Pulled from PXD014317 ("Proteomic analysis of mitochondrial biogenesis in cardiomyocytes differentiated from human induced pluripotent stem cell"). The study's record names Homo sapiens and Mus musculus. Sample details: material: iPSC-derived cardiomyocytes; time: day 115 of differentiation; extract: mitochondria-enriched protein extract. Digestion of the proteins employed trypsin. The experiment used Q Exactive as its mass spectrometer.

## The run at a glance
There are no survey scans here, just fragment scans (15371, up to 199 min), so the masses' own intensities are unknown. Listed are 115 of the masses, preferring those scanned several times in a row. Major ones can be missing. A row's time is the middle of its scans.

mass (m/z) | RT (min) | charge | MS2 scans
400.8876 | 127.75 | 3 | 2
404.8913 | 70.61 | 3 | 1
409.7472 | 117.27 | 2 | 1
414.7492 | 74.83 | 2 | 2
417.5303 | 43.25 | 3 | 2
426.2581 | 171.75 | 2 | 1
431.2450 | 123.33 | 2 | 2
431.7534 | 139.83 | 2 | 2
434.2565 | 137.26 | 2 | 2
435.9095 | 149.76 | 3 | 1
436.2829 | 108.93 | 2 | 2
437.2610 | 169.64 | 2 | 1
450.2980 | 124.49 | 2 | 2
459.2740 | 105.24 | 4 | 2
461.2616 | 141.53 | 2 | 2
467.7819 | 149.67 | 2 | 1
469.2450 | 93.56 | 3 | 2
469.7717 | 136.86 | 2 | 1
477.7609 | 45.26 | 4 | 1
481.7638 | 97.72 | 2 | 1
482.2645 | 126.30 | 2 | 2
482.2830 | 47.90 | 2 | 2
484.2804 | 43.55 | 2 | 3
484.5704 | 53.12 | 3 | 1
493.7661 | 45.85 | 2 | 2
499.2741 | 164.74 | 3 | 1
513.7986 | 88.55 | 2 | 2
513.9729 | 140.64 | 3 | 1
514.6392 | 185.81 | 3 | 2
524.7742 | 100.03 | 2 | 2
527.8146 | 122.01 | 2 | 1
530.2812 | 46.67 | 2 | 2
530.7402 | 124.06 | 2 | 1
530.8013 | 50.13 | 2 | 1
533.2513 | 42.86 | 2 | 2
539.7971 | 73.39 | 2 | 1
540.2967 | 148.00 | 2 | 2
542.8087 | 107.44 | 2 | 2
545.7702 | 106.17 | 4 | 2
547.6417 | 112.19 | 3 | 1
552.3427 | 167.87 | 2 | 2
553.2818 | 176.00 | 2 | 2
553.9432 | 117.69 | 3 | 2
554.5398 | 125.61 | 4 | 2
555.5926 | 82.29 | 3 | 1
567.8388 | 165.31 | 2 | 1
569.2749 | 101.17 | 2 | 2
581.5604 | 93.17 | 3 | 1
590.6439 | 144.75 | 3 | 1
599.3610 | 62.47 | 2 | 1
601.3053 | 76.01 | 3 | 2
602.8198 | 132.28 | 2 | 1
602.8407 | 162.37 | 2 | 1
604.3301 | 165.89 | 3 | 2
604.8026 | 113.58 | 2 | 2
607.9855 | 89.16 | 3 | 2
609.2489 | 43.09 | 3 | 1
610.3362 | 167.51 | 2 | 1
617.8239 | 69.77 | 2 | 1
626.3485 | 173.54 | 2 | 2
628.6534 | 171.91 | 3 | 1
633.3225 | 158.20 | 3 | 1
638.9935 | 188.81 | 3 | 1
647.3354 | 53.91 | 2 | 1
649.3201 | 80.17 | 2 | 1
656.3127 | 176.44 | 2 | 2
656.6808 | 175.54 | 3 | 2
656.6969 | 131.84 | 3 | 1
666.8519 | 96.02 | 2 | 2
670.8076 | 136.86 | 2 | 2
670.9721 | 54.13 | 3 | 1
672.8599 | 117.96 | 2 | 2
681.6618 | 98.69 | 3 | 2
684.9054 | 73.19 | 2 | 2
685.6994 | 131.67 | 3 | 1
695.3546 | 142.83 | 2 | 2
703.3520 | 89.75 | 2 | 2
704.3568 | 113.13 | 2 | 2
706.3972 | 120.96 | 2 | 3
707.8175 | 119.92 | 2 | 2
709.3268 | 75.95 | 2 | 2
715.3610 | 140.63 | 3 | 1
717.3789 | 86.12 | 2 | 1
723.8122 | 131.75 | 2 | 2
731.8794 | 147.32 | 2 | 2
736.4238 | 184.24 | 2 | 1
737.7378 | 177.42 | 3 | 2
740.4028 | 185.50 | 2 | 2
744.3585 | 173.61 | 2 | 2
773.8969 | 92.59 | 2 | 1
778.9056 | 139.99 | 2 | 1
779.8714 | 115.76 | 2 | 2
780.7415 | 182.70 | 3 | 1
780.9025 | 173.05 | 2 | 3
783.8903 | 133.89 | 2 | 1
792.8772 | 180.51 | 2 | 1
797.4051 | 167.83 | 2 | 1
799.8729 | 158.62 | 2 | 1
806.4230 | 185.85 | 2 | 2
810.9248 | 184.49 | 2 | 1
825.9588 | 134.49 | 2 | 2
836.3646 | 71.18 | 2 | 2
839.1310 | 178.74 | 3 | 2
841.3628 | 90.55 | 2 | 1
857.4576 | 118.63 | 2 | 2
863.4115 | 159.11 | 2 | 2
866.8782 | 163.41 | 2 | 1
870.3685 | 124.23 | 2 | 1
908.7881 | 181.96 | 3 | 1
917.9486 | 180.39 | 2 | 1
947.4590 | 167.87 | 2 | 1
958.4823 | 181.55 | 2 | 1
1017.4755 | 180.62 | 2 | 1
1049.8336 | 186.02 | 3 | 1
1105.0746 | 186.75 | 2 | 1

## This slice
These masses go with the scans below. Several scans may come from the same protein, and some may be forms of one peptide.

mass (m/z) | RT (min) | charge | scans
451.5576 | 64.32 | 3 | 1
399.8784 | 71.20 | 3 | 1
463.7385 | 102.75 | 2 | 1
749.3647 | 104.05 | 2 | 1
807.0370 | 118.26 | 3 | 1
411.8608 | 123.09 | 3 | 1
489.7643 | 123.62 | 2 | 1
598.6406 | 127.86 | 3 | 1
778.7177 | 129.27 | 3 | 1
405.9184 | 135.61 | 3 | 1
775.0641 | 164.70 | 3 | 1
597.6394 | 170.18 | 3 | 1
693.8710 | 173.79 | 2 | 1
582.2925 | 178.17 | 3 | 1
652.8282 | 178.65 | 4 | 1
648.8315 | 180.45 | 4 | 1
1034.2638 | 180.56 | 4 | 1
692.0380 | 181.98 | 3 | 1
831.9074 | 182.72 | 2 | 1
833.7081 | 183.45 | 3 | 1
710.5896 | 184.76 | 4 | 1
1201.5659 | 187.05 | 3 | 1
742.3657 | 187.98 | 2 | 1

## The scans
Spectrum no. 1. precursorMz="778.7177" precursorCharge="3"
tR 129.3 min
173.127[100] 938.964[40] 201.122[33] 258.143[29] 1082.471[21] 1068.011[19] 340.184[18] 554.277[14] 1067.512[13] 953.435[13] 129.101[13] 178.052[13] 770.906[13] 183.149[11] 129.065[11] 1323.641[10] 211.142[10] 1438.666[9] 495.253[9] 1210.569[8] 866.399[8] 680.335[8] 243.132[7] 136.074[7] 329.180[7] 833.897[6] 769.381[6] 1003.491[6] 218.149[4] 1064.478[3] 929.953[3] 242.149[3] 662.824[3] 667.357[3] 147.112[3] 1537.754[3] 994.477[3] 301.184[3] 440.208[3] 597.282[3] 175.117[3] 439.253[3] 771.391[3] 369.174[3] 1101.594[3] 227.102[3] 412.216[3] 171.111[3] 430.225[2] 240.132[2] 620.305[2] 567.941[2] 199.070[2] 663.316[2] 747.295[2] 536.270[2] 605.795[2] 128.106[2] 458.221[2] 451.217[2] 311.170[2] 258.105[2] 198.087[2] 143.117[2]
Labelled peaks: 147.112 -> y1 +K | 218.149 -> y2 +A | 495.253 -> y5 +GGY | 680.335 -> y7 +GQ | 866.399 -> y9 +GE | 953.435 -> y10 +S | 1082.471 -> y11 +E | 1210.569 -> y12 +K | 605.795 -> y12^2 | 1323.641 -> y13 +L | 1438.666 -> y14 +D | 1537.754 -> y15 +V | 769.381 -> y15^2 | 833.897 -> y16^2 +E | 938.964 -> y18^2 +PL | 1003.491 -> y19^2 +E | 1067.512 -> y21^2 +GA | 201.122 -> b2 +SL | 258.143 -> b3 +G | 329.180 -> b4 +A | 458.221 -> b5 +E | 129.101 -> y1-H2O | 663.316 -> y7-NH3 | 1064.478 -> y11-H2O | 597.282 -> y12-NH3^2 | 929.953 -> y18-H2O^2 | 994.477 -> y19-H2O^2 | 240.132 -> b3-H2O | 311.170 -> b4-H2O | 440.208 -> b5-H2O | 173.127 -> a2 | 301.184 -> a4 | 430.225 -> a5 | 129.065 -> int(GA) | 143.117 -> int(LG-CO) | 171.111 -> int(LG) | 183.149 -> int(PL-CO) | 211.142 -> int(PL) | 227.102 -> int(EP) | 242.149 -> int(LGA) | 243.132 -> int(LE) | 258.105 -> int(GAE) | 340.184 -> int(EPL) | 439.253 -> int(PLEV) | 554.277 -> int(PLEVD) | 136.074 -> immonium Y | 1068.011 -> y21^2 isotope
Match: SLGAEPLEVDLKESGEGQGGYAK, very high

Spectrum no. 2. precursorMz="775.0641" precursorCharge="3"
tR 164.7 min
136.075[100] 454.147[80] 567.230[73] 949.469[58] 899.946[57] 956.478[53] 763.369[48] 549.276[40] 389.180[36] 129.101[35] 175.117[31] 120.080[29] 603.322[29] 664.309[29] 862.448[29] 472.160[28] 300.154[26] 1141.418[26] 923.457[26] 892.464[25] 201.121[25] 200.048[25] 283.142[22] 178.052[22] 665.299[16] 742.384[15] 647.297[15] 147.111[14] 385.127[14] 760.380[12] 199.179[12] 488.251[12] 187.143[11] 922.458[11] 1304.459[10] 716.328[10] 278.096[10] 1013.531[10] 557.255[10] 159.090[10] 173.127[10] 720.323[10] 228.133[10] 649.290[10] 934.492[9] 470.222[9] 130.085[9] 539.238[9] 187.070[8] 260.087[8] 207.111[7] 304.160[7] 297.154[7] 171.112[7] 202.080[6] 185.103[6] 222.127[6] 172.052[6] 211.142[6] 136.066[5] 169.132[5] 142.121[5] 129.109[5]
Labelled peaks: 175.117 -> y1 +R | 549.276 -> y4 +LTC[Carbamidomethyl] | 664.309 -> y5 +D | 763.369 -> y6 +V | 949.469 -> y8 +SV | 892.464 -> b8 | 187.143 -> a2 | 120.080 -> immonium F
Match: LTGM[Oxidation]AFRVPTANVSVVDLTC[Carbamidomethyl]R, high

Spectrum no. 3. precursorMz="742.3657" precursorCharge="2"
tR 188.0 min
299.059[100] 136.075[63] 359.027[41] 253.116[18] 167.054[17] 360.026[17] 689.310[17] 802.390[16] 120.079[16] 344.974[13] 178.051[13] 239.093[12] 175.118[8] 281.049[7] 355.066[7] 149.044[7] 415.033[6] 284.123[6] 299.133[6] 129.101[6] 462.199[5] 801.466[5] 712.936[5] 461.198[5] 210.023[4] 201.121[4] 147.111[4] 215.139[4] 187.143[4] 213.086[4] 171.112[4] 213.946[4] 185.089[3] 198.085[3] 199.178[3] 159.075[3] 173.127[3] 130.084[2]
Labelled peaks: 253.116 -> y2 +YA | 213.086 -> b2 +DP | 284.123 -> b3 +A | 689.310 -> b6 +YEL | 802.390 -> b7 +L | 185.089 -> a2 | 461.198 -> int(PAYE) | 136.075 -> immonium Y
Match: DPAYELLITGGTYA, high

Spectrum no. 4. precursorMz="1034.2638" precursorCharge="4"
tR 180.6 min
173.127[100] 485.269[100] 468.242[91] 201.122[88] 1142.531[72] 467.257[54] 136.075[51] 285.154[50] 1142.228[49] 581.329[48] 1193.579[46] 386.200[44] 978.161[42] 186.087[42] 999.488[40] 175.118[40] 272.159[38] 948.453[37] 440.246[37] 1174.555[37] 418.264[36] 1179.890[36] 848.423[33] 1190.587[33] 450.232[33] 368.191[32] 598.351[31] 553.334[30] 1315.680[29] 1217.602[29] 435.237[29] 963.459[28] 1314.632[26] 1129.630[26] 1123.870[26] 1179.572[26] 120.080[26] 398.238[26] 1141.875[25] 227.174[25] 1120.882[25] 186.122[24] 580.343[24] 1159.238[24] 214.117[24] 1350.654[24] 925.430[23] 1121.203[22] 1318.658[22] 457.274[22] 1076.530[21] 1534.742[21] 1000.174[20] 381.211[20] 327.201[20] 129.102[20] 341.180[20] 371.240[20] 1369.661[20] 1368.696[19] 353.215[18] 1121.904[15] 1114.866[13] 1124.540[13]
Labelled peaks: 175.118 -> y1 +R | 435.237 -> y3 +M[Oxidation]I | 848.423 -> y7 | 963.459 -> y8 +D | 1076.530 -> y9 +L | 1190.587 -> y10 +N | 1193.579 -> y21^2 | 1314.632 -> y24^2 +GGK | 1141.875 -> y33^3 | 1179.572 -> y34^3 +L | 201.122 -> b2 +SL | 272.159 -> b3 +A | 386.200 -> b4 +N | 485.269 -> b5 +V | 598.351 -> b6 +I | 371.240 -> y3-CH4SO | 1368.696 -> y12-CH4SO | 368.191 -> b4-H2O | 467.257 -> b5-H2O | 468.242 -> b5-NH3 | 580.343 -> b6-H2O | 581.329 -> b6-NH3 | 173.127 -> a2 | 457.274 -> a5 | 186.087 -> int(AN) | 186.122 -> int(GK) | 214.117 -> int(NV) | 227.174 -> int(IL) | 285.154 -> int(ANV) | 327.201 -> int(NVI) | 398.238 -> int(LANV) | 136.075 -> immonium Y
Match: SLANVILGGYGTTSTAGGKPMEISGTHTEINLDNAIDM[Oxidation]IR, low; SLANVILGGYGTTSTAGGKPMEISGTHTEINLDNAVEM[Oxidation]IR, low

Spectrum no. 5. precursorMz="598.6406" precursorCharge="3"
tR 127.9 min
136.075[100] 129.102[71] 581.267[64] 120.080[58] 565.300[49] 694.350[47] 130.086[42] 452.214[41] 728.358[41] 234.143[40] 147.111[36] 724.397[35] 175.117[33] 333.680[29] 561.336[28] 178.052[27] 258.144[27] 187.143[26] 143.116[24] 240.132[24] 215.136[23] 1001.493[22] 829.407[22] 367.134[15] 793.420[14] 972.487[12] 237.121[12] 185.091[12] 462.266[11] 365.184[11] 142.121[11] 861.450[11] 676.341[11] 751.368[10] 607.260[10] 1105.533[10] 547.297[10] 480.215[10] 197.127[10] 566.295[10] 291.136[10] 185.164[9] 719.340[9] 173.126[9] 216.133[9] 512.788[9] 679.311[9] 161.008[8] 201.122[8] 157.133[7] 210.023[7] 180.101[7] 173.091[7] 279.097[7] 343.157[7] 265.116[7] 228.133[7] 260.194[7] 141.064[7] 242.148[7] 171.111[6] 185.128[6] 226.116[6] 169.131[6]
Labelled peaks: 147.111 -> y1 +K | 234.143 -> y2 +S | 365.184 -> y3 +M | 452.214 -> y4 +S | 565.300 -> y5 +L | 728.358 -> y6 +Y | 829.407 -> y7 +T | 1001.493 -> y9 +AT | 215.136 -> b2 +LT | 581.267 -> b5 +HND | 291.136 -> b5^2 | 694.350 -> b6 +I | 793.420 -> b7 +V | 129.102 -> y1-H2O | 130.086 -> y1-NH3 | 216.133 -> y2-H2O | 547.297 -> y5-H2O | 197.127 -> b2-H2O | 676.341 -> b6-H2O | 187.143 -> a2 | 143.116 -> int(VA-CO) | 171.111 -> int(VA) | 173.091 -> int(AT) | 173.126 -> int(LS-CO) | 201.122 -> int(LS) | 237.121 -> int(TY-CO) | 265.116 -> int(TY) | 343.157 -> int(NDI) | 367.134 -> int(HND) | 480.215 -> int(HNDI) | 136.075 -> immonium Y
Match: LTHNDIVATTYLSMSK, very high

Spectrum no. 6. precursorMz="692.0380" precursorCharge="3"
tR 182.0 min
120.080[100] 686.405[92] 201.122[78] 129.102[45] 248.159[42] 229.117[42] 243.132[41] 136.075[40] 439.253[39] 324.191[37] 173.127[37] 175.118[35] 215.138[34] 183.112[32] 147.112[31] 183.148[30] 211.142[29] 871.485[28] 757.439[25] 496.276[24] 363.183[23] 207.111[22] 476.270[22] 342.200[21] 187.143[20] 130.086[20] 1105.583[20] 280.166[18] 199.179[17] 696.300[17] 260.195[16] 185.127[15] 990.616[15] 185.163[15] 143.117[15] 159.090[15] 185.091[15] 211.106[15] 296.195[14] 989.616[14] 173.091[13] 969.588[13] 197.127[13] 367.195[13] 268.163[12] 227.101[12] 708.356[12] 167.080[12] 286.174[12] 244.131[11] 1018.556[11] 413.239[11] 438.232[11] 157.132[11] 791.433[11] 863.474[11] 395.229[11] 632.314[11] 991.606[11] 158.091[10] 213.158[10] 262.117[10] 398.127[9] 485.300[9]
Labelled peaks: 147.112 -> y1 +K | 248.159 -> y2 +T | 363.183 -> y3 +D | 476.270 -> y4 +L | 686.405 -> y6 +PL | 757.439 -> y7 +A | 871.485 -> y8 +N | 1018.556 -> y9 +F | 1105.583 -> y10 +S | 229.117 -> b2 +EV | 342.200 -> b3 +L | 413.239 -> b4 +A | 129.102 -> y1-H2O | 130.086 -> y1-NH3 | 173.091 -> y3-H2O^2 | 286.174 -> y5-H2O^2 | 211.106 -> b2-H2O | 324.191 -> b3-H2O | 395.229 -> b4-H2O | 496.276 -> b5-H2O | 201.122 -> a2 | 157.132 -> int(LA-CO) | 167.080 -> int(PS-H2O) | 183.148 -> int(PL-CO) | 185.091 -> int(PS) | 185.127 -> int(LA) | 185.163 -> int(VL-CO) | 211.142 -> int(PL) | 213.158 -> int(VL) | 262.117 -> int(FN) | 439.253 -> int(PLLD) | 120.080 -> immonium F
Match: EVLATPSLSASFNAPLLDTK, very high

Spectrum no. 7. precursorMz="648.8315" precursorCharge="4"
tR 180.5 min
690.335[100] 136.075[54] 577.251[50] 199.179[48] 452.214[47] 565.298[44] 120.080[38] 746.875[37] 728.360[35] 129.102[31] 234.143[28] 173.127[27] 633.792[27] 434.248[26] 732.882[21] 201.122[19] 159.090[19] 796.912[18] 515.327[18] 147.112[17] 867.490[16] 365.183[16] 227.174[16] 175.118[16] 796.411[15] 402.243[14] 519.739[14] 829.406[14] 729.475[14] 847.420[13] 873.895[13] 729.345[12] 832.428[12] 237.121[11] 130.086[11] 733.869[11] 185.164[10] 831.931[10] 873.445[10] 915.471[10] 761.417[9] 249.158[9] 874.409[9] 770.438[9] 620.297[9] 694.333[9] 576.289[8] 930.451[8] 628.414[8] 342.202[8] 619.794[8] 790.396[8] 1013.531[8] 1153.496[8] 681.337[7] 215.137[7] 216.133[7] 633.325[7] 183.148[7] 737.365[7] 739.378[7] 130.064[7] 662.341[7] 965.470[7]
Against scan 5, this peptide measures about 798.40 Da heavier. Recurring here: that scan's y1, y2, y3, y4, y5, y6 and y7. Moved by the same mass, divided by the ion's charge: scan 5's b2 to 1013.531 (b8 here), b5^2 to 690.335 (b11^2 here).
Labelled peaks: 147.112 -> y1 +K | 234.143 -> y2 +S | 365.183 -> y3 +M | 452.214 -> y4 +S | 565.298 -> y5 +L | 728.360 -> y6 +Y | 829.406 -> y7 +T | 930.451 -> y8 +T | 227.174 -> b2 +II | 342.202 -> b3 +D | 1013.531 -> b8 | 690.335 -> b11^2 +HND | 746.875 -> b12^2 +I | 796.411 -> b13^2 +V | 831.931 -> b14^2 +A | 129.102 -> y1-H2O | 130.086 -> y1-NH3 | 216.133 -> y2-H2O | 873.445 -> b15-H2O^2 | 199.179 -> a2 | 173.127 -> int(LS-CO) | 201.122 -> int(LS) | 215.137 -> int(LT) | 136.075 -> immonium Y | 159.090 -> immonium W | 796.912 -> b13^2 isotope | 832.428 -> b14^2 isotope
Match: IIDWDRLTHNDIVATTYLSMSK, very high

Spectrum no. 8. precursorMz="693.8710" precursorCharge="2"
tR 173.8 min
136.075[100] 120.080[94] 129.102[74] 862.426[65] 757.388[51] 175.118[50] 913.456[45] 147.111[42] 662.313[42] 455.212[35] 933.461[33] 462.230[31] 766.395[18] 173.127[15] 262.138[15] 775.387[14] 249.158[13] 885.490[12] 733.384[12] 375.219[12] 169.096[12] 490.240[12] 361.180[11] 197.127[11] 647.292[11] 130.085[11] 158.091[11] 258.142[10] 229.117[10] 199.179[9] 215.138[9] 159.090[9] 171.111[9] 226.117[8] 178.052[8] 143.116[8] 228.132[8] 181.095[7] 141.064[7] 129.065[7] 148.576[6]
Labelled peaks: 147.111 -> y1 +K | 262.138 -> y2 +D | 375.219 -> b3 +RAF | 490.240 -> b4 +D | 766.395 -> b6 +LY | 913.456 -> b7 +F | 129.102 -> y1-H2O | 130.085 -> y1-NH3 | 120.080 -> immonium F | 136.075 -> immonium Y
Match: RAFDLYFVLDK, very high

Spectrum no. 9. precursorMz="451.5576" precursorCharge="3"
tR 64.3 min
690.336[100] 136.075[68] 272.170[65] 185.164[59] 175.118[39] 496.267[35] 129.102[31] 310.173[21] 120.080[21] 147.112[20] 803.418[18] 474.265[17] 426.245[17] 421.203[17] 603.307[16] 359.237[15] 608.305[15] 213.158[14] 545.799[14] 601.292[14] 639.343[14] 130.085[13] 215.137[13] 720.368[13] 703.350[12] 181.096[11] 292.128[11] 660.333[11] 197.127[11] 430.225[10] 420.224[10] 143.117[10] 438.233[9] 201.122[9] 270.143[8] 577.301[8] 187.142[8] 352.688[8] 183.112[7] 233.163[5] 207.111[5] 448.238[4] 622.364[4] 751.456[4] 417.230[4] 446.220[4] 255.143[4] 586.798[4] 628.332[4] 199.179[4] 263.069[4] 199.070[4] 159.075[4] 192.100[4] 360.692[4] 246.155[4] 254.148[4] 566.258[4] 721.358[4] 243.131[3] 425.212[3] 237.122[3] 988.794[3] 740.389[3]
Labelled peaks: 175.118 -> y1 +R | 272.170 -> y2 +P | 720.368 -> y5 +YRE | 360.692 -> y5^2 | 417.230 -> y6^2 +I | 496.267 -> y8^2 +GT | 545.799 -> y9^2 +V | 603.307 -> y10^2 +D | 263.069 -> b2 +M[Oxidation]D | 255.143 -> y2-NH3 | 703.350 -> y5-NH3 | 199.070 -> b2-CH4SO | 430.225 -> p-CH4SO^3 | 136.075 -> immonium Y
Match: M[Oxidation]DVGTIYREPR, very high

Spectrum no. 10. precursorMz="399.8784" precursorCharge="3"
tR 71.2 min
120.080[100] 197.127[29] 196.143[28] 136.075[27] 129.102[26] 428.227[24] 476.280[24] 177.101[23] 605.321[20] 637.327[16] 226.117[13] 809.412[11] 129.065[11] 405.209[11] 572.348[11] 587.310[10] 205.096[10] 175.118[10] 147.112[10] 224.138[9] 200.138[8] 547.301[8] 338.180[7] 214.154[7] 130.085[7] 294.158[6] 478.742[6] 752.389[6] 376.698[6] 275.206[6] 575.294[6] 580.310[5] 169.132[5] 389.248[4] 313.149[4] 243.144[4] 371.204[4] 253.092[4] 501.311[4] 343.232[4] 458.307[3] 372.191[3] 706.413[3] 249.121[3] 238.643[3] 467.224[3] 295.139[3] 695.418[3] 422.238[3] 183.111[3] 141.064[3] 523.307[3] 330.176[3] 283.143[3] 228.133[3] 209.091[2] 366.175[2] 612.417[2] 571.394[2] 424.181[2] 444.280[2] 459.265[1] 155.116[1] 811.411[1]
Labelled peaks: 147.112 -> y1 +K | 275.206 -> y2 +K | 389.248 -> y3 +N | 476.280 -> y4 +S | 238.643 -> y4^2 | 605.321 -> y5 +E | 752.389 -> y6 +F | 376.698 -> y6^2 | 809.412 -> y7 +G | 405.209 -> y7^2 | 478.742 -> y8^2 +F | 129.102 -> y1-H2O | 130.085 -> y1-NH3 | 587.310 -> y5-H2O | 294.158 -> y5-H2O^2 | 224.138 -> b2-H2O | 371.204 -> b3-H2O | 372.191 -> b3-NH3 | 428.227 -> b4-H2O | 575.294 -> b5-H2O | 214.154 -> a2 | 177.101 -> int(FG-CO) | 205.096 -> int(FG) | 243.144 -> int(NK) | 330.176 -> int(SNK) | 120.080 -> immonium F
Match: QIFGFESNKK, very high

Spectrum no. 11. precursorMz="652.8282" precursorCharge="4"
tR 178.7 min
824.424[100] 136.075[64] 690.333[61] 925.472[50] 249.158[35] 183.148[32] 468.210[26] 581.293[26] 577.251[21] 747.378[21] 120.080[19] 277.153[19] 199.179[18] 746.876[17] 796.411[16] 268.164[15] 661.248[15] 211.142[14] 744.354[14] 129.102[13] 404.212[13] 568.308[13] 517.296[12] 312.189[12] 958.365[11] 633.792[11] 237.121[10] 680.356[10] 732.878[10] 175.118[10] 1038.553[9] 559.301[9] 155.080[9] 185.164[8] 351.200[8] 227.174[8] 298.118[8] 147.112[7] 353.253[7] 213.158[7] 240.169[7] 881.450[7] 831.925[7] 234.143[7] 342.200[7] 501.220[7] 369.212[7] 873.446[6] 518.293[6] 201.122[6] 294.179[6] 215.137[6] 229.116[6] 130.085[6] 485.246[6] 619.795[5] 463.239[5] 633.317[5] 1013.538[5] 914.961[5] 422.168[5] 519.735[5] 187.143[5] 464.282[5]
Relative to scan 7, the neutral mass is about 15.99 Da heavier. Shared peaks include that scan's b3, b8, b11^2, b12^2, b13^2, b14^2, y1 and y2. Shifted by that mass: that scan's y4 to 468.210, y5 to 581.293, y6 to 744.354.
Labelled peaks: 147.112 -> y1 +K | 234.143 -> y2 +S | 468.210 -> y4 +SM[Oxidation] | 581.293 -> y5 +L | 744.354 -> y6 +Y | 227.174 -> b2 +II | 342.200 -> b3 +D | 1013.538 -> b8 | 690.333 -> b11^2 +HND | 746.876 -> b12^2 +I | 796.411 -> b13^2 +V | 831.925 -> b14^2 +A | 129.102 -> y1-H2O | 130.085 -> y1-NH3 | 404.212 -> y4-CH4SO | 517.296 -> y5-CH4SO | 680.356 -> y6-CH4SO | 873.446 -> b15-H2O^2 | 199.179 -> a2 | 136.075 -> immonium Y | 747.378 -> b12^2 isotope
Match: IIDWDRLTHNDIVATTYLSM[Oxidation]SK, very high
Likely also present: IGPITPLEFYR/2 at m/z 653.36, with 175.118 -> y1 | 268.164 -> b3 | 485.246 -> y3 | 824.424 -> y6 | 925.472 -> y7 | 1038.553 -> y8

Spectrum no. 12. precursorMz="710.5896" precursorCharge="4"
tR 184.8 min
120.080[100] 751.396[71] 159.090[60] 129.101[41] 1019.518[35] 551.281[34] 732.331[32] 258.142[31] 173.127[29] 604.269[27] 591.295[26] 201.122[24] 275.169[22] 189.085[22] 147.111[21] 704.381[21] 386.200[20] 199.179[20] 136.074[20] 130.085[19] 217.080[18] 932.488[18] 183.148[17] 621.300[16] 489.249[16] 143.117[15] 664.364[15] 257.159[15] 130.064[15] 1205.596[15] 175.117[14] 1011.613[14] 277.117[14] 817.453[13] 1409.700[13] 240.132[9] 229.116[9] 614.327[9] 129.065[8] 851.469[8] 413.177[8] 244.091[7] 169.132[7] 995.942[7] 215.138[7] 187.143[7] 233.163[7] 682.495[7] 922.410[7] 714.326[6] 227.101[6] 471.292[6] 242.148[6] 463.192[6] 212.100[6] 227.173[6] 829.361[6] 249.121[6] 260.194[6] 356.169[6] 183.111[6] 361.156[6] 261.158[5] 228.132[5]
Labelled peaks: 147.111 -> y1 +K | 275.169 -> y2 +Q | 551.281 -> y4 +FE | 664.364 -> y5 +L | 751.396 -> y6 +S | 1409.700 -> y11 | 489.249 -> b4 | 604.269 -> b5 +D | 732.331 -> b6 +Q | 129.101 -> y1-H2O | 130.085 -> y1-NH3 | 257.159 -> y2-H2O | 258.142 -> y2-NH3 | 386.200 -> y3-H2O | 714.326 -> b6-H2O | 173.127 -> int(SL-CO) | 183.111 -> int(SL-H2O) | 201.122 -> int(SL) | 227.101 -> int(PE) | 229.116 -> int(LD) | 233.163 -> int(LF-CO) | 242.148 -> int(QL) | 244.091 -> int(DQ) | 249.121 -> int(FE-CO) | 261.158 -> int(LF) | 277.117 -> int(FE) | 356.169 -> int(AFH) | 413.177 -> int(PEW) | 463.192 -> int(EWF) | 120.080 -> immonium F | 159.090 -> immonium W
Match: KC[Carbamidomethyl]SLDQLDDAFHPEWFVSLFEQK, high

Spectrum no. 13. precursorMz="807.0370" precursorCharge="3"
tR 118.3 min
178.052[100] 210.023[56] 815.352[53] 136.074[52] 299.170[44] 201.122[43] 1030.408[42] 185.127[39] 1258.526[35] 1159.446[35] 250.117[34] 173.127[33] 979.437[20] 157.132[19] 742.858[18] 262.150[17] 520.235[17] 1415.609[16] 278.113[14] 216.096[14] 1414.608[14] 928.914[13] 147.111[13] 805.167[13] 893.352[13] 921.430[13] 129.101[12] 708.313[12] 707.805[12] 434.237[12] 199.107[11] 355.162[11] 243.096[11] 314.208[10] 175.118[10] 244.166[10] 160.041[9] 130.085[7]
Labelled peaks: 175.118 -> y1 +R | 262.150 -> y2 +S | 520.235 -> y4 +EE | 893.352 -> y7 +EED | 1030.408 -> y8 +H | 1159.446 -> y9 +E | 1258.526 -> y10 +V | 1414.608 -> y12 +GV | 707.805 -> y12^2 | 815.352 -> y14^2 +SQ | 928.914 -> y16^2 +NL | 979.437 -> y17^2 +T | 185.127 -> b2 +LA | 299.170 -> b3 +N | 157.132 -> a2 | 173.127 -> int(LS-CO) | 201.122 -> int(LS) | 216.096 -> int(TN) | 250.117 -> int(NY-CO) | 278.113 -> int(NY) | 136.074 -> immonium Y | 708.313 -> y12^2 isotope | 1415.609 -> y12 isotope
Match: LANYTNLSQGVVEHEEDEESR, very high

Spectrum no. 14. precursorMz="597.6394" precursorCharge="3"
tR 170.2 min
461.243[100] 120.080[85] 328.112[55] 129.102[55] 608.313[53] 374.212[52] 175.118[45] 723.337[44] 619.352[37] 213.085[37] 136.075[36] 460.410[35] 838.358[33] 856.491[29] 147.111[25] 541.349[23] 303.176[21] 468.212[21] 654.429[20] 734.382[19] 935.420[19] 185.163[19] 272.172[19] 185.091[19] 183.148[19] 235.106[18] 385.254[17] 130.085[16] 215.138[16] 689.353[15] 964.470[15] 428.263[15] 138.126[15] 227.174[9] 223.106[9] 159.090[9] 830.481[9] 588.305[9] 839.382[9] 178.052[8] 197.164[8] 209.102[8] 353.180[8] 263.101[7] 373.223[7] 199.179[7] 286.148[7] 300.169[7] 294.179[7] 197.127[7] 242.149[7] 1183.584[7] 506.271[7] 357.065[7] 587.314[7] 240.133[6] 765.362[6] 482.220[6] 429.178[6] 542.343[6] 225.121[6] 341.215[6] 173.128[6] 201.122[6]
Labelled peaks: 175.118 -> y1 +R | 303.176 -> y3 +GA | 374.212 -> y4 +A | 461.243 -> y5 +S | 608.313 -> y6 +F | 723.337 -> y7 +D | 838.358 -> y8 +D | 935.420 -> y9 +P | 468.212 -> y9^2 | 428.263 -> b3 +KWL | 541.349 -> b4 +L | 654.429 -> b5 +L | 856.491 -> b7 +SD | 1183.584 -> b10 +PDD | 286.148 -> y3-NH3 | 173.128 -> int(LS-CO) | 185.091 -> int(DP-CO) | 199.179 -> int(LL-CO) | 201.122 -> int(LS) | 213.085 -> int(DP) | 227.174 -> int(LL) | 235.106 -> int(FS) | 263.101 -> int(DF) | 272.172 -> int(WL-CO) | 300.169 -> int(WL) | 328.112 -> int(DPD) | 120.080 -> immonium F | 159.090 -> immonium W
Match: KWLLLSDPDDFSAGAR, very high

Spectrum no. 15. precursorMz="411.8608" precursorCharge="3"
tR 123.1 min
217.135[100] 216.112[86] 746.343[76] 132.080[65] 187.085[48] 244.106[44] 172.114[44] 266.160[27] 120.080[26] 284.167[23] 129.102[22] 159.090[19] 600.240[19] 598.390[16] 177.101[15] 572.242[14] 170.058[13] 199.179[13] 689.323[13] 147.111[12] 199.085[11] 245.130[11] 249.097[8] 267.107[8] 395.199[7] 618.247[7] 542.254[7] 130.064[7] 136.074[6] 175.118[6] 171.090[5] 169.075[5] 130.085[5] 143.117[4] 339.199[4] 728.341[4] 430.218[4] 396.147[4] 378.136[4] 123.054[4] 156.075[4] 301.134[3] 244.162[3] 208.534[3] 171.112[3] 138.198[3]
Labelled peaks: 147.111 -> y1 +K | 284.167 -> y2 +H | 542.254 -> y4 +EE | 689.323 -> y5 +F | 746.343 -> y6 +G | 430.218 -> y7^2 +I | 244.106 -> b2 +GW | 129.102 -> y1-H2O | 130.085 -> y1-NH3 | 266.160 -> y2-H2O | 395.199 -> y3-H2O | 728.341 -> y6-H2O | 216.112 -> a2 | 378.136 -> int(EEH-H2O) | 396.147 -> int(EEH) | 120.080 -> immonium F | 159.090 -> immonium W
Match: GWMIGFEEHK, very high

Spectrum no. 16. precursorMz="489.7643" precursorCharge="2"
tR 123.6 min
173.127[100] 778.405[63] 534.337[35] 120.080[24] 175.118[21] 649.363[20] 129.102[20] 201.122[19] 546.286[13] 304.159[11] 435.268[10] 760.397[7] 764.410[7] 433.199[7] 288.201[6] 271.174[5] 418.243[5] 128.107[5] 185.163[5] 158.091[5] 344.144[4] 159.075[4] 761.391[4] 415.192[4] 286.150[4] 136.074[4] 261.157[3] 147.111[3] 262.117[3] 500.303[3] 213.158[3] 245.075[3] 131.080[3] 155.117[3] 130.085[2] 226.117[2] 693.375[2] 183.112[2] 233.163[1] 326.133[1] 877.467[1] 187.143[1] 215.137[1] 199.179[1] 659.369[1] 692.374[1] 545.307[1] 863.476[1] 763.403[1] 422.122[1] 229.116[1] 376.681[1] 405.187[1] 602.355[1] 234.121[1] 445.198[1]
Labelled peaks: 175.118 -> y1 +R | 288.201 -> y2 +L | 435.268 -> y3 +F | 534.337 -> y4 +V | 649.363 -> y5 +D | 778.405 -> y6 +E | 877.467 -> y7 +V | 201.122 -> b2 +TV | 158.091 -> y1-NH3 | 271.174 -> y2-NH3 | 418.243 -> y3-NH3 | 760.397 -> y6-H2O | 183.112 -> b2-H2O | 173.127 -> a2 | 229.116 -> int(VE) | 233.163 -> int(FL-CO) | 245.075 -> int(ED) | 261.157 -> int(FL) | 326.133 -> int(VED-H2O) | 344.144 -> int(VED) | 120.080 -> immonium F
Match: TVEDVFLR, very high

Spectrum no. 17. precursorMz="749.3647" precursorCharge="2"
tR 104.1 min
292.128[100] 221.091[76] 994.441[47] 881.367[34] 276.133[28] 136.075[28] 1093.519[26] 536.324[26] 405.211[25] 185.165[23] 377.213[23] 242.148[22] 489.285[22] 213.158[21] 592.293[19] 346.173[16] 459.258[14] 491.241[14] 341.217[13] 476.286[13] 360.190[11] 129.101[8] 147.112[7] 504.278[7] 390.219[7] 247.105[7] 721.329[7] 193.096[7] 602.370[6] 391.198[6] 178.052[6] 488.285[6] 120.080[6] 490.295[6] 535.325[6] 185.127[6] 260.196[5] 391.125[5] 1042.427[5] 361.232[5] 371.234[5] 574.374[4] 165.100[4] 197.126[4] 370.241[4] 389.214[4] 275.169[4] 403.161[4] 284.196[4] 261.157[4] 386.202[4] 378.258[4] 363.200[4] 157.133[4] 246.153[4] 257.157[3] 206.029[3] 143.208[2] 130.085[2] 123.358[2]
Labelled peaks: 147.112 -> y1 +K | 275.169 -> y2 +Q | 491.241 -> y4 +SE | 592.293 -> y5 +T | 721.329 -> y6 +E | 881.367 -> y7 +C[Carbamidomethyl] | 994.441 -> y8 +I | 1093.519 -> y9 +V | 221.091 -> b2 +YG | 292.128 -> b3 +A | 405.211 -> b4 +L | 504.278 -> b5 +V | 129.101 -> y1-H2O | 130.085 -> y1-NH3 | 257.157 -> y2-H2O | 386.202 -> y3-H2O | 193.096 -> a2 | 377.213 -> a4 | 476.286 -> a5 | 157.133 -> int(AL-CO) | 185.127 -> int(AL) | 185.165 -> int(LV-CO) | 213.158 -> int(LV) | 242.148 -> int(GAL) | 284.196 -> int(ALV) | 341.217 -> int(GALV) | 391.125 -> int(C[Carbamidomethyl]ET) | 403.161 -> int(IC[Carbamidomethyl]E) | 136.075 -> immonium Y
Match: YGALVIC[Carbamidomethyl]ETSEQK, very high

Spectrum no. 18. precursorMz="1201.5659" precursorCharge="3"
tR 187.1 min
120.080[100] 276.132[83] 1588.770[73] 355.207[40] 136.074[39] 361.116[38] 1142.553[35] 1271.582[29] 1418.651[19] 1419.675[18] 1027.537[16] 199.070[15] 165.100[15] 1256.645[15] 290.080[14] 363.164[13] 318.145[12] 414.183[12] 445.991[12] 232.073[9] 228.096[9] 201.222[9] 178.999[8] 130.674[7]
Labelled peaks: 355.207 -> y3 +HAK | 1027.537 -> y9 | 1142.553 -> y10 +D | 1418.651 -> y12 +FE | 1588.770 -> y14 +GL | 276.132 -> b2 +FQ | 363.164 -> b3 +S | 232.073 -> int(AC[Carbamidomethyl]) | 290.080 -> int(C[Carbamidomethyl]E) | 318.145 -> int(AVM[Oxidation]) | 361.116 -> int(EAC[Carbamidomethyl]) | 120.080 -> immonium F | 136.074 -> immonium Y
Match: FQSSAVM[Oxidation]ALQEAC[Carbamidomethyl]EAYLVGLFEDTNLC[Carbamidomethyl]AIHAK, low; FQSSAVMALQEAC[Carbamidomethyl]ESYLVGLFEDTNLC[Carbamidomethyl]AIHAK, very low

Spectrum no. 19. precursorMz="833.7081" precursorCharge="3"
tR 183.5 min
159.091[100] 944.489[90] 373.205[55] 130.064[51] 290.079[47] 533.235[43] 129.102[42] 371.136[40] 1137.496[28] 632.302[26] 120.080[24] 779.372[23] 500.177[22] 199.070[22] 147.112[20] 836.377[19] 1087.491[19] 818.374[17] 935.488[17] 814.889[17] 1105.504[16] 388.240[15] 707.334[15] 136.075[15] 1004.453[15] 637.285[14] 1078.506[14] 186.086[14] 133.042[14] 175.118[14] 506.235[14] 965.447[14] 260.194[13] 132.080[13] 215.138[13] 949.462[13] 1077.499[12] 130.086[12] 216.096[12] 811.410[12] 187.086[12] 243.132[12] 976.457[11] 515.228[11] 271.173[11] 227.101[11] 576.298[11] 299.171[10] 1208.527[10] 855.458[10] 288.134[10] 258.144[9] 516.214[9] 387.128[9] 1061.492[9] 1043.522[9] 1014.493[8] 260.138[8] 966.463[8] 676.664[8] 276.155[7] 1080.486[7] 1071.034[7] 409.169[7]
Labelled peaks: 147.112 -> y1 +K | 276.155 -> y2 +E | 373.205 -> y3 +P | 533.235 -> y4 +C[Carbamidomethyl] | 632.302 -> y5 +V | 779.372 -> y6 +F | 965.447 -> y7 +W | 1137.496 -> y9 +GD | 1208.527 -> y10 +A | 506.235 -> b4 | 818.374 -> b8 | 1004.453 -> b9 +W | 1105.504 -> b10 +T | 129.102 -> y1-H2O | 130.086 -> y1-NH3 | 258.144 -> y2-H2O | 515.228 -> y4-H2O | 516.214 -> y4-NH3 | 1087.491 -> b10-H2O | 637.285 -> b11-H2O^2 | 976.457 -> a9 | 1077.499 -> a10 | 216.096 -> int(SAG) | 227.101 -> int(PE) | 260.138 -> int(WT-CO) | 288.134 -> int(WT) | 387.128 -> int(C[Carbamidomethyl]PE) | 120.080 -> immonium F | 133.042 -> immonium C(cam) | 159.091 -> immonium W | 1078.506 -> a10 isotope
Match: DSFRPSAGWTWAGDWFVC[Carbamidomethyl]PEK, very high

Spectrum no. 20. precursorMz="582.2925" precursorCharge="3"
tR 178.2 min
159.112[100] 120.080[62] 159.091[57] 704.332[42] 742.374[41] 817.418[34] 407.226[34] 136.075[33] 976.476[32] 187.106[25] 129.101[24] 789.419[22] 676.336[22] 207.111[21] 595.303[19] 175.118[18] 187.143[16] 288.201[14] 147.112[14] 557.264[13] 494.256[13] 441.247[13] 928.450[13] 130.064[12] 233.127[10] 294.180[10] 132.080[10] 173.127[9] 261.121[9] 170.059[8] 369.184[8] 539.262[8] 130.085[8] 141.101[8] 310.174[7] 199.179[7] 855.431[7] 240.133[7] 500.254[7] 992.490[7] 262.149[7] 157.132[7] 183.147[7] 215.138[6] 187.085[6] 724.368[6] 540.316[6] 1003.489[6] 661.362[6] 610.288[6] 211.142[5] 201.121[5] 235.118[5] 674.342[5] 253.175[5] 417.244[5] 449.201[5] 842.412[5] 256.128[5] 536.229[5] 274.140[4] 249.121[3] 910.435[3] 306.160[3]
Labelled peaks: 147.112 -> y1 +K | 310.174 -> y2 +Y | 407.226 -> y3 +P | 494.256 -> y4 +S | 595.303 -> y5 +T | 742.374 -> y6 +F | 928.450 -> y7 +W | 369.184 -> b3 +RPD | 557.264 -> b5 +TS | 704.332 -> b6 +F | 817.418 -> b7 +L | 1003.489 -> b8 +W | 129.101 -> y1-H2O | 130.085 -> y1-NH3 | 724.368 -> y6-H2O | 910.435 -> y7-H2O | 676.336 -> a6 | 789.419 -> a7 | 233.127 -> int(PY-CO) | 249.121 -> int(FT) | 261.121 -> int(PY) | 449.201 -> int(TSPY) | 120.080 -> immonium F | 136.075 -> immonium Y | 159.091 -> immonium W
Match: RPDTSFLWFTSPYK, very high

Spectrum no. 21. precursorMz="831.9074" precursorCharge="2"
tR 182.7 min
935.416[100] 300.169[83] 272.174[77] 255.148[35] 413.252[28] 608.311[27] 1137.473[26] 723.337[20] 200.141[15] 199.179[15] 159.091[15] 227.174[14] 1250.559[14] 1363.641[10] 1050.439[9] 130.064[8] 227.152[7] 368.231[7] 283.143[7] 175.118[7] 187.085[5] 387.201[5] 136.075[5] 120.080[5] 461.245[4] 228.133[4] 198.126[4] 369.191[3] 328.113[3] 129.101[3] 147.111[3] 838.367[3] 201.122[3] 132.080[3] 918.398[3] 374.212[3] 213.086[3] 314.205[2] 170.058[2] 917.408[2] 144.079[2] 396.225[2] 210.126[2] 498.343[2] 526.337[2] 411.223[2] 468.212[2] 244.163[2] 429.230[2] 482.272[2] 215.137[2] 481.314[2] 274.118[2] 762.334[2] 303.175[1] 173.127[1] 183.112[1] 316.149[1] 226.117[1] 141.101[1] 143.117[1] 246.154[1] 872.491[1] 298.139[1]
Compared with scan 14, the neutral mass is about 128.10 Da lighter. The peaks in common include that scan's y3, y4, y5, y6, y7, y8, y9 and y9^2. Moved by the same mass: scan 14's b3 to 300.169 (b2 here), b4 to 413.252 (b3 here), b5 to 526.337 (b4 here).
Labelled peaks: 175.118 -> y1 +R | 246.154 -> y2 +A | 303.175 -> y3 +G | 374.212 -> y4 +A | 461.245 -> y5 +S | 608.311 -> y6 +F | 723.337 -> y7 +D | 838.367 -> y8 +D | 935.416 -> y9 +P | 468.212 -> y9^2 | 1050.439 -> y10 +D | 1137.473 -> y11 +S | 1250.559 -> y12 +L | 1363.641 -> y13 +L | 300.169 -> b2 +WL | 413.252 -> b3 +L | 526.337 -> b4 +L | 917.408 -> y9-H2O | 918.398 -> y9-NH3 | 272.174 -> a2 | 498.343 -> a4 | 173.127 -> int(LS-CO) | 183.112 -> int(LS-H2O) | 199.179 -> int(LL-CO) | 201.122 -> int(LS) | 213.086 -> int(DP) | 227.174 -> int(LL) | 298.139 -> int(LSD-H2O) | 314.205 -> int(LLS) | 316.149 -> int(LSD) | 328.113 -> int(DPD) | 429.230 -> int(LLSD) | 120.080 -> immonium F | 159.091 -> immonium W
Match: WLLLSDPDDFSAGAR, very high

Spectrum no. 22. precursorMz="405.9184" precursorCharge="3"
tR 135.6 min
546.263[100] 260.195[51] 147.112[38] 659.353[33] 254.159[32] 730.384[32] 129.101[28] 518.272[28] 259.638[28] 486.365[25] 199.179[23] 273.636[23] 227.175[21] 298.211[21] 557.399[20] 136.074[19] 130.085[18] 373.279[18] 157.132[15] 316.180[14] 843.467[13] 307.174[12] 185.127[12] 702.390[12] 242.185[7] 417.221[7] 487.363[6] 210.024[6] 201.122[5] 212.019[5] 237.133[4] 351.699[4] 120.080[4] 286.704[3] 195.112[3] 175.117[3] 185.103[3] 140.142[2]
Labelled peaks: 147.112 -> y1 +K | 260.195 -> y2 +L | 373.279 -> y3 +I | 486.365 -> y4 +L | 557.399 -> y5 +A | 254.159 -> b2 +PR | 417.221 -> b3 +Y | 546.263 -> b4 +E | 273.636 -> b4^2 | 659.353 -> b5 +L | 730.384 -> b6 +A | 843.467 -> b7 +L | 129.101 -> y1-H2O | 130.085 -> y1-NH3 | 242.185 -> y2-H2O | 237.133 -> b2-NH3 | 518.272 -> a4 | 702.390 -> a6 | 157.132 -> int(LA-CO) | 185.127 -> int(LA) | 199.179 -> int(LI-CO) | 227.175 -> int(LI) | 298.211 -> int(LAL) | 136.074 -> immonium Y
Match: PRYELALILK, very high

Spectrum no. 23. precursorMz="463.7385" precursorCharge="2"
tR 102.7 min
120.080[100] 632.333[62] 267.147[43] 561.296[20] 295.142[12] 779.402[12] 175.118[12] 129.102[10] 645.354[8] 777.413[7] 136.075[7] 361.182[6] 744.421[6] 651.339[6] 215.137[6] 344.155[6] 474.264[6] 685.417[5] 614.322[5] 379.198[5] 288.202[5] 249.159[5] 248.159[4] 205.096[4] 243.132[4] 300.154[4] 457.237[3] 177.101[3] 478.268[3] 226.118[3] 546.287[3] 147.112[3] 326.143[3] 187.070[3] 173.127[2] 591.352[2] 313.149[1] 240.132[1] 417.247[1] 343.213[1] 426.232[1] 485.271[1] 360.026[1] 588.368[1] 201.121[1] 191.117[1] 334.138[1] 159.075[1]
Labelled peaks: 175.118 -> y1 +R | 361.182 -> y3 +GE | 474.264 -> y4 +I | 561.296 -> y5 +S | 632.333 -> y6 +A | 779.402 -> y7 +F | 295.142 -> b2 +FF | 344.155 -> y3-NH3 | 457.237 -> y4-NH3 | 614.322 -> y6-H2O | 267.147 -> a2 | 159.075 -> int(AS) | 173.127 -> int(SI-CO) | 187.070 -> int(GE) | 201.121 -> int(SI) | 300.154 -> int(IGE) | 120.080 -> immonium F
Match: FFASIGER, very high
Likely also present: FGELVMTK/2 at m/z 462.75, with 147.112 -> y1 | 205.096 -> b2 | 248.159 -> y2 | 334.138 -> b3 | 379.198 -> y3 | 478.268 -> y4 | 546.287 -> b5 | 591.352 -> y5 | 777.413 -> y7

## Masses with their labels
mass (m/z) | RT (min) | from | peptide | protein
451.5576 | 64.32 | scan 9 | M[Oxidation]DVGTIYREPR | DYSF
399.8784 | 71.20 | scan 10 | QIFGFESNKK | DYSF
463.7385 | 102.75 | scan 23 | FFASIGER | DYSF
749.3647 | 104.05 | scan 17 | YGALVIC[Carbamidomethyl]ETSEQK | TSFM
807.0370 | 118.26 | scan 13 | LANYTNLSQGVVEHEEDEESR | SLC12A7
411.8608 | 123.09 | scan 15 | GWMIGFEEHK | DYSF
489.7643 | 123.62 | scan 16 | TVEDVFLR | MRPS24
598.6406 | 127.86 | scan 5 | LTHNDIVATTYLSMSK | DYSF
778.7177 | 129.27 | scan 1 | SLGAEPLEVDLKESGEGQGGYAK | NNT
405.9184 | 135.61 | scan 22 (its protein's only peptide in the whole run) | PRYELALILK | MRPS6 (rests on one peptide)
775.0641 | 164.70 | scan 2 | LTGM[Oxidation]AFRVPTANVSVVDLTC[Carbamidomethyl]R | GAPDH
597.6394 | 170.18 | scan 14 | KWLLLSDPDDFSAGAR | DYSF
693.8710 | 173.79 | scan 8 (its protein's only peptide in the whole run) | RAFDLYFVLDK | ANTXR2 (rests on one peptide)
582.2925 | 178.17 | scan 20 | RPDTSFLWFTSPYK | DYSF
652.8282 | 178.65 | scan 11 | IIDWDRLTHNDIVATTYLSM[Oxidation]SK | DYSF
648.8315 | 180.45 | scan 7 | IIDWDRLTHNDIVATTYLSMSK | DYSF
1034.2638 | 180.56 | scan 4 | SLANVILGGYGTTSTAGGKPMEISGTHTEINLDNAIDM[Oxidation]IR (only a guess) | NNT, if the peptide is right
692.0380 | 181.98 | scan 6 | EVLATPSLSASFNAPLLDTK | DYSF
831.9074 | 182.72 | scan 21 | WLLLSDPDDFSAGAR | DYSF
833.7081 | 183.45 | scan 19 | DSFRPSAGWTWAGDWFVC[Carbamidomethyl]PEK | DYSF
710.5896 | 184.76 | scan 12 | KC[Carbamidomethyl]SLDQLDDAFHPEWFVSLFEQK | DYSF
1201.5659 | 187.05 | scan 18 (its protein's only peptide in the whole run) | FQSSAVM[Oxidation]ALQEAC[Carbamidomethyl]EAYLVGLFEDTNLC[Carbamidomethyl]AIHAK (uncertain) | H3C1, if the peptide is right (rests on one peptide)
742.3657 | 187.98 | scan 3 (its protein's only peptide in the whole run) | DPAYELLITGGTYA | TSPAN3 (rests on one peptide)

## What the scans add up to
- Scans 5, 6, 7, 9, 10, 11, 12, 14, 15, 19, 20, 21 and 23: 12 peptides of Dysferlin (DYSF, O75923). These scans cover residues 90-109, 303-313, 319-334, 404-413, 463-484, 916-936, 1481-1488, 1842-1851, 1941-1963 and 2020-2033 of its 2080 residues.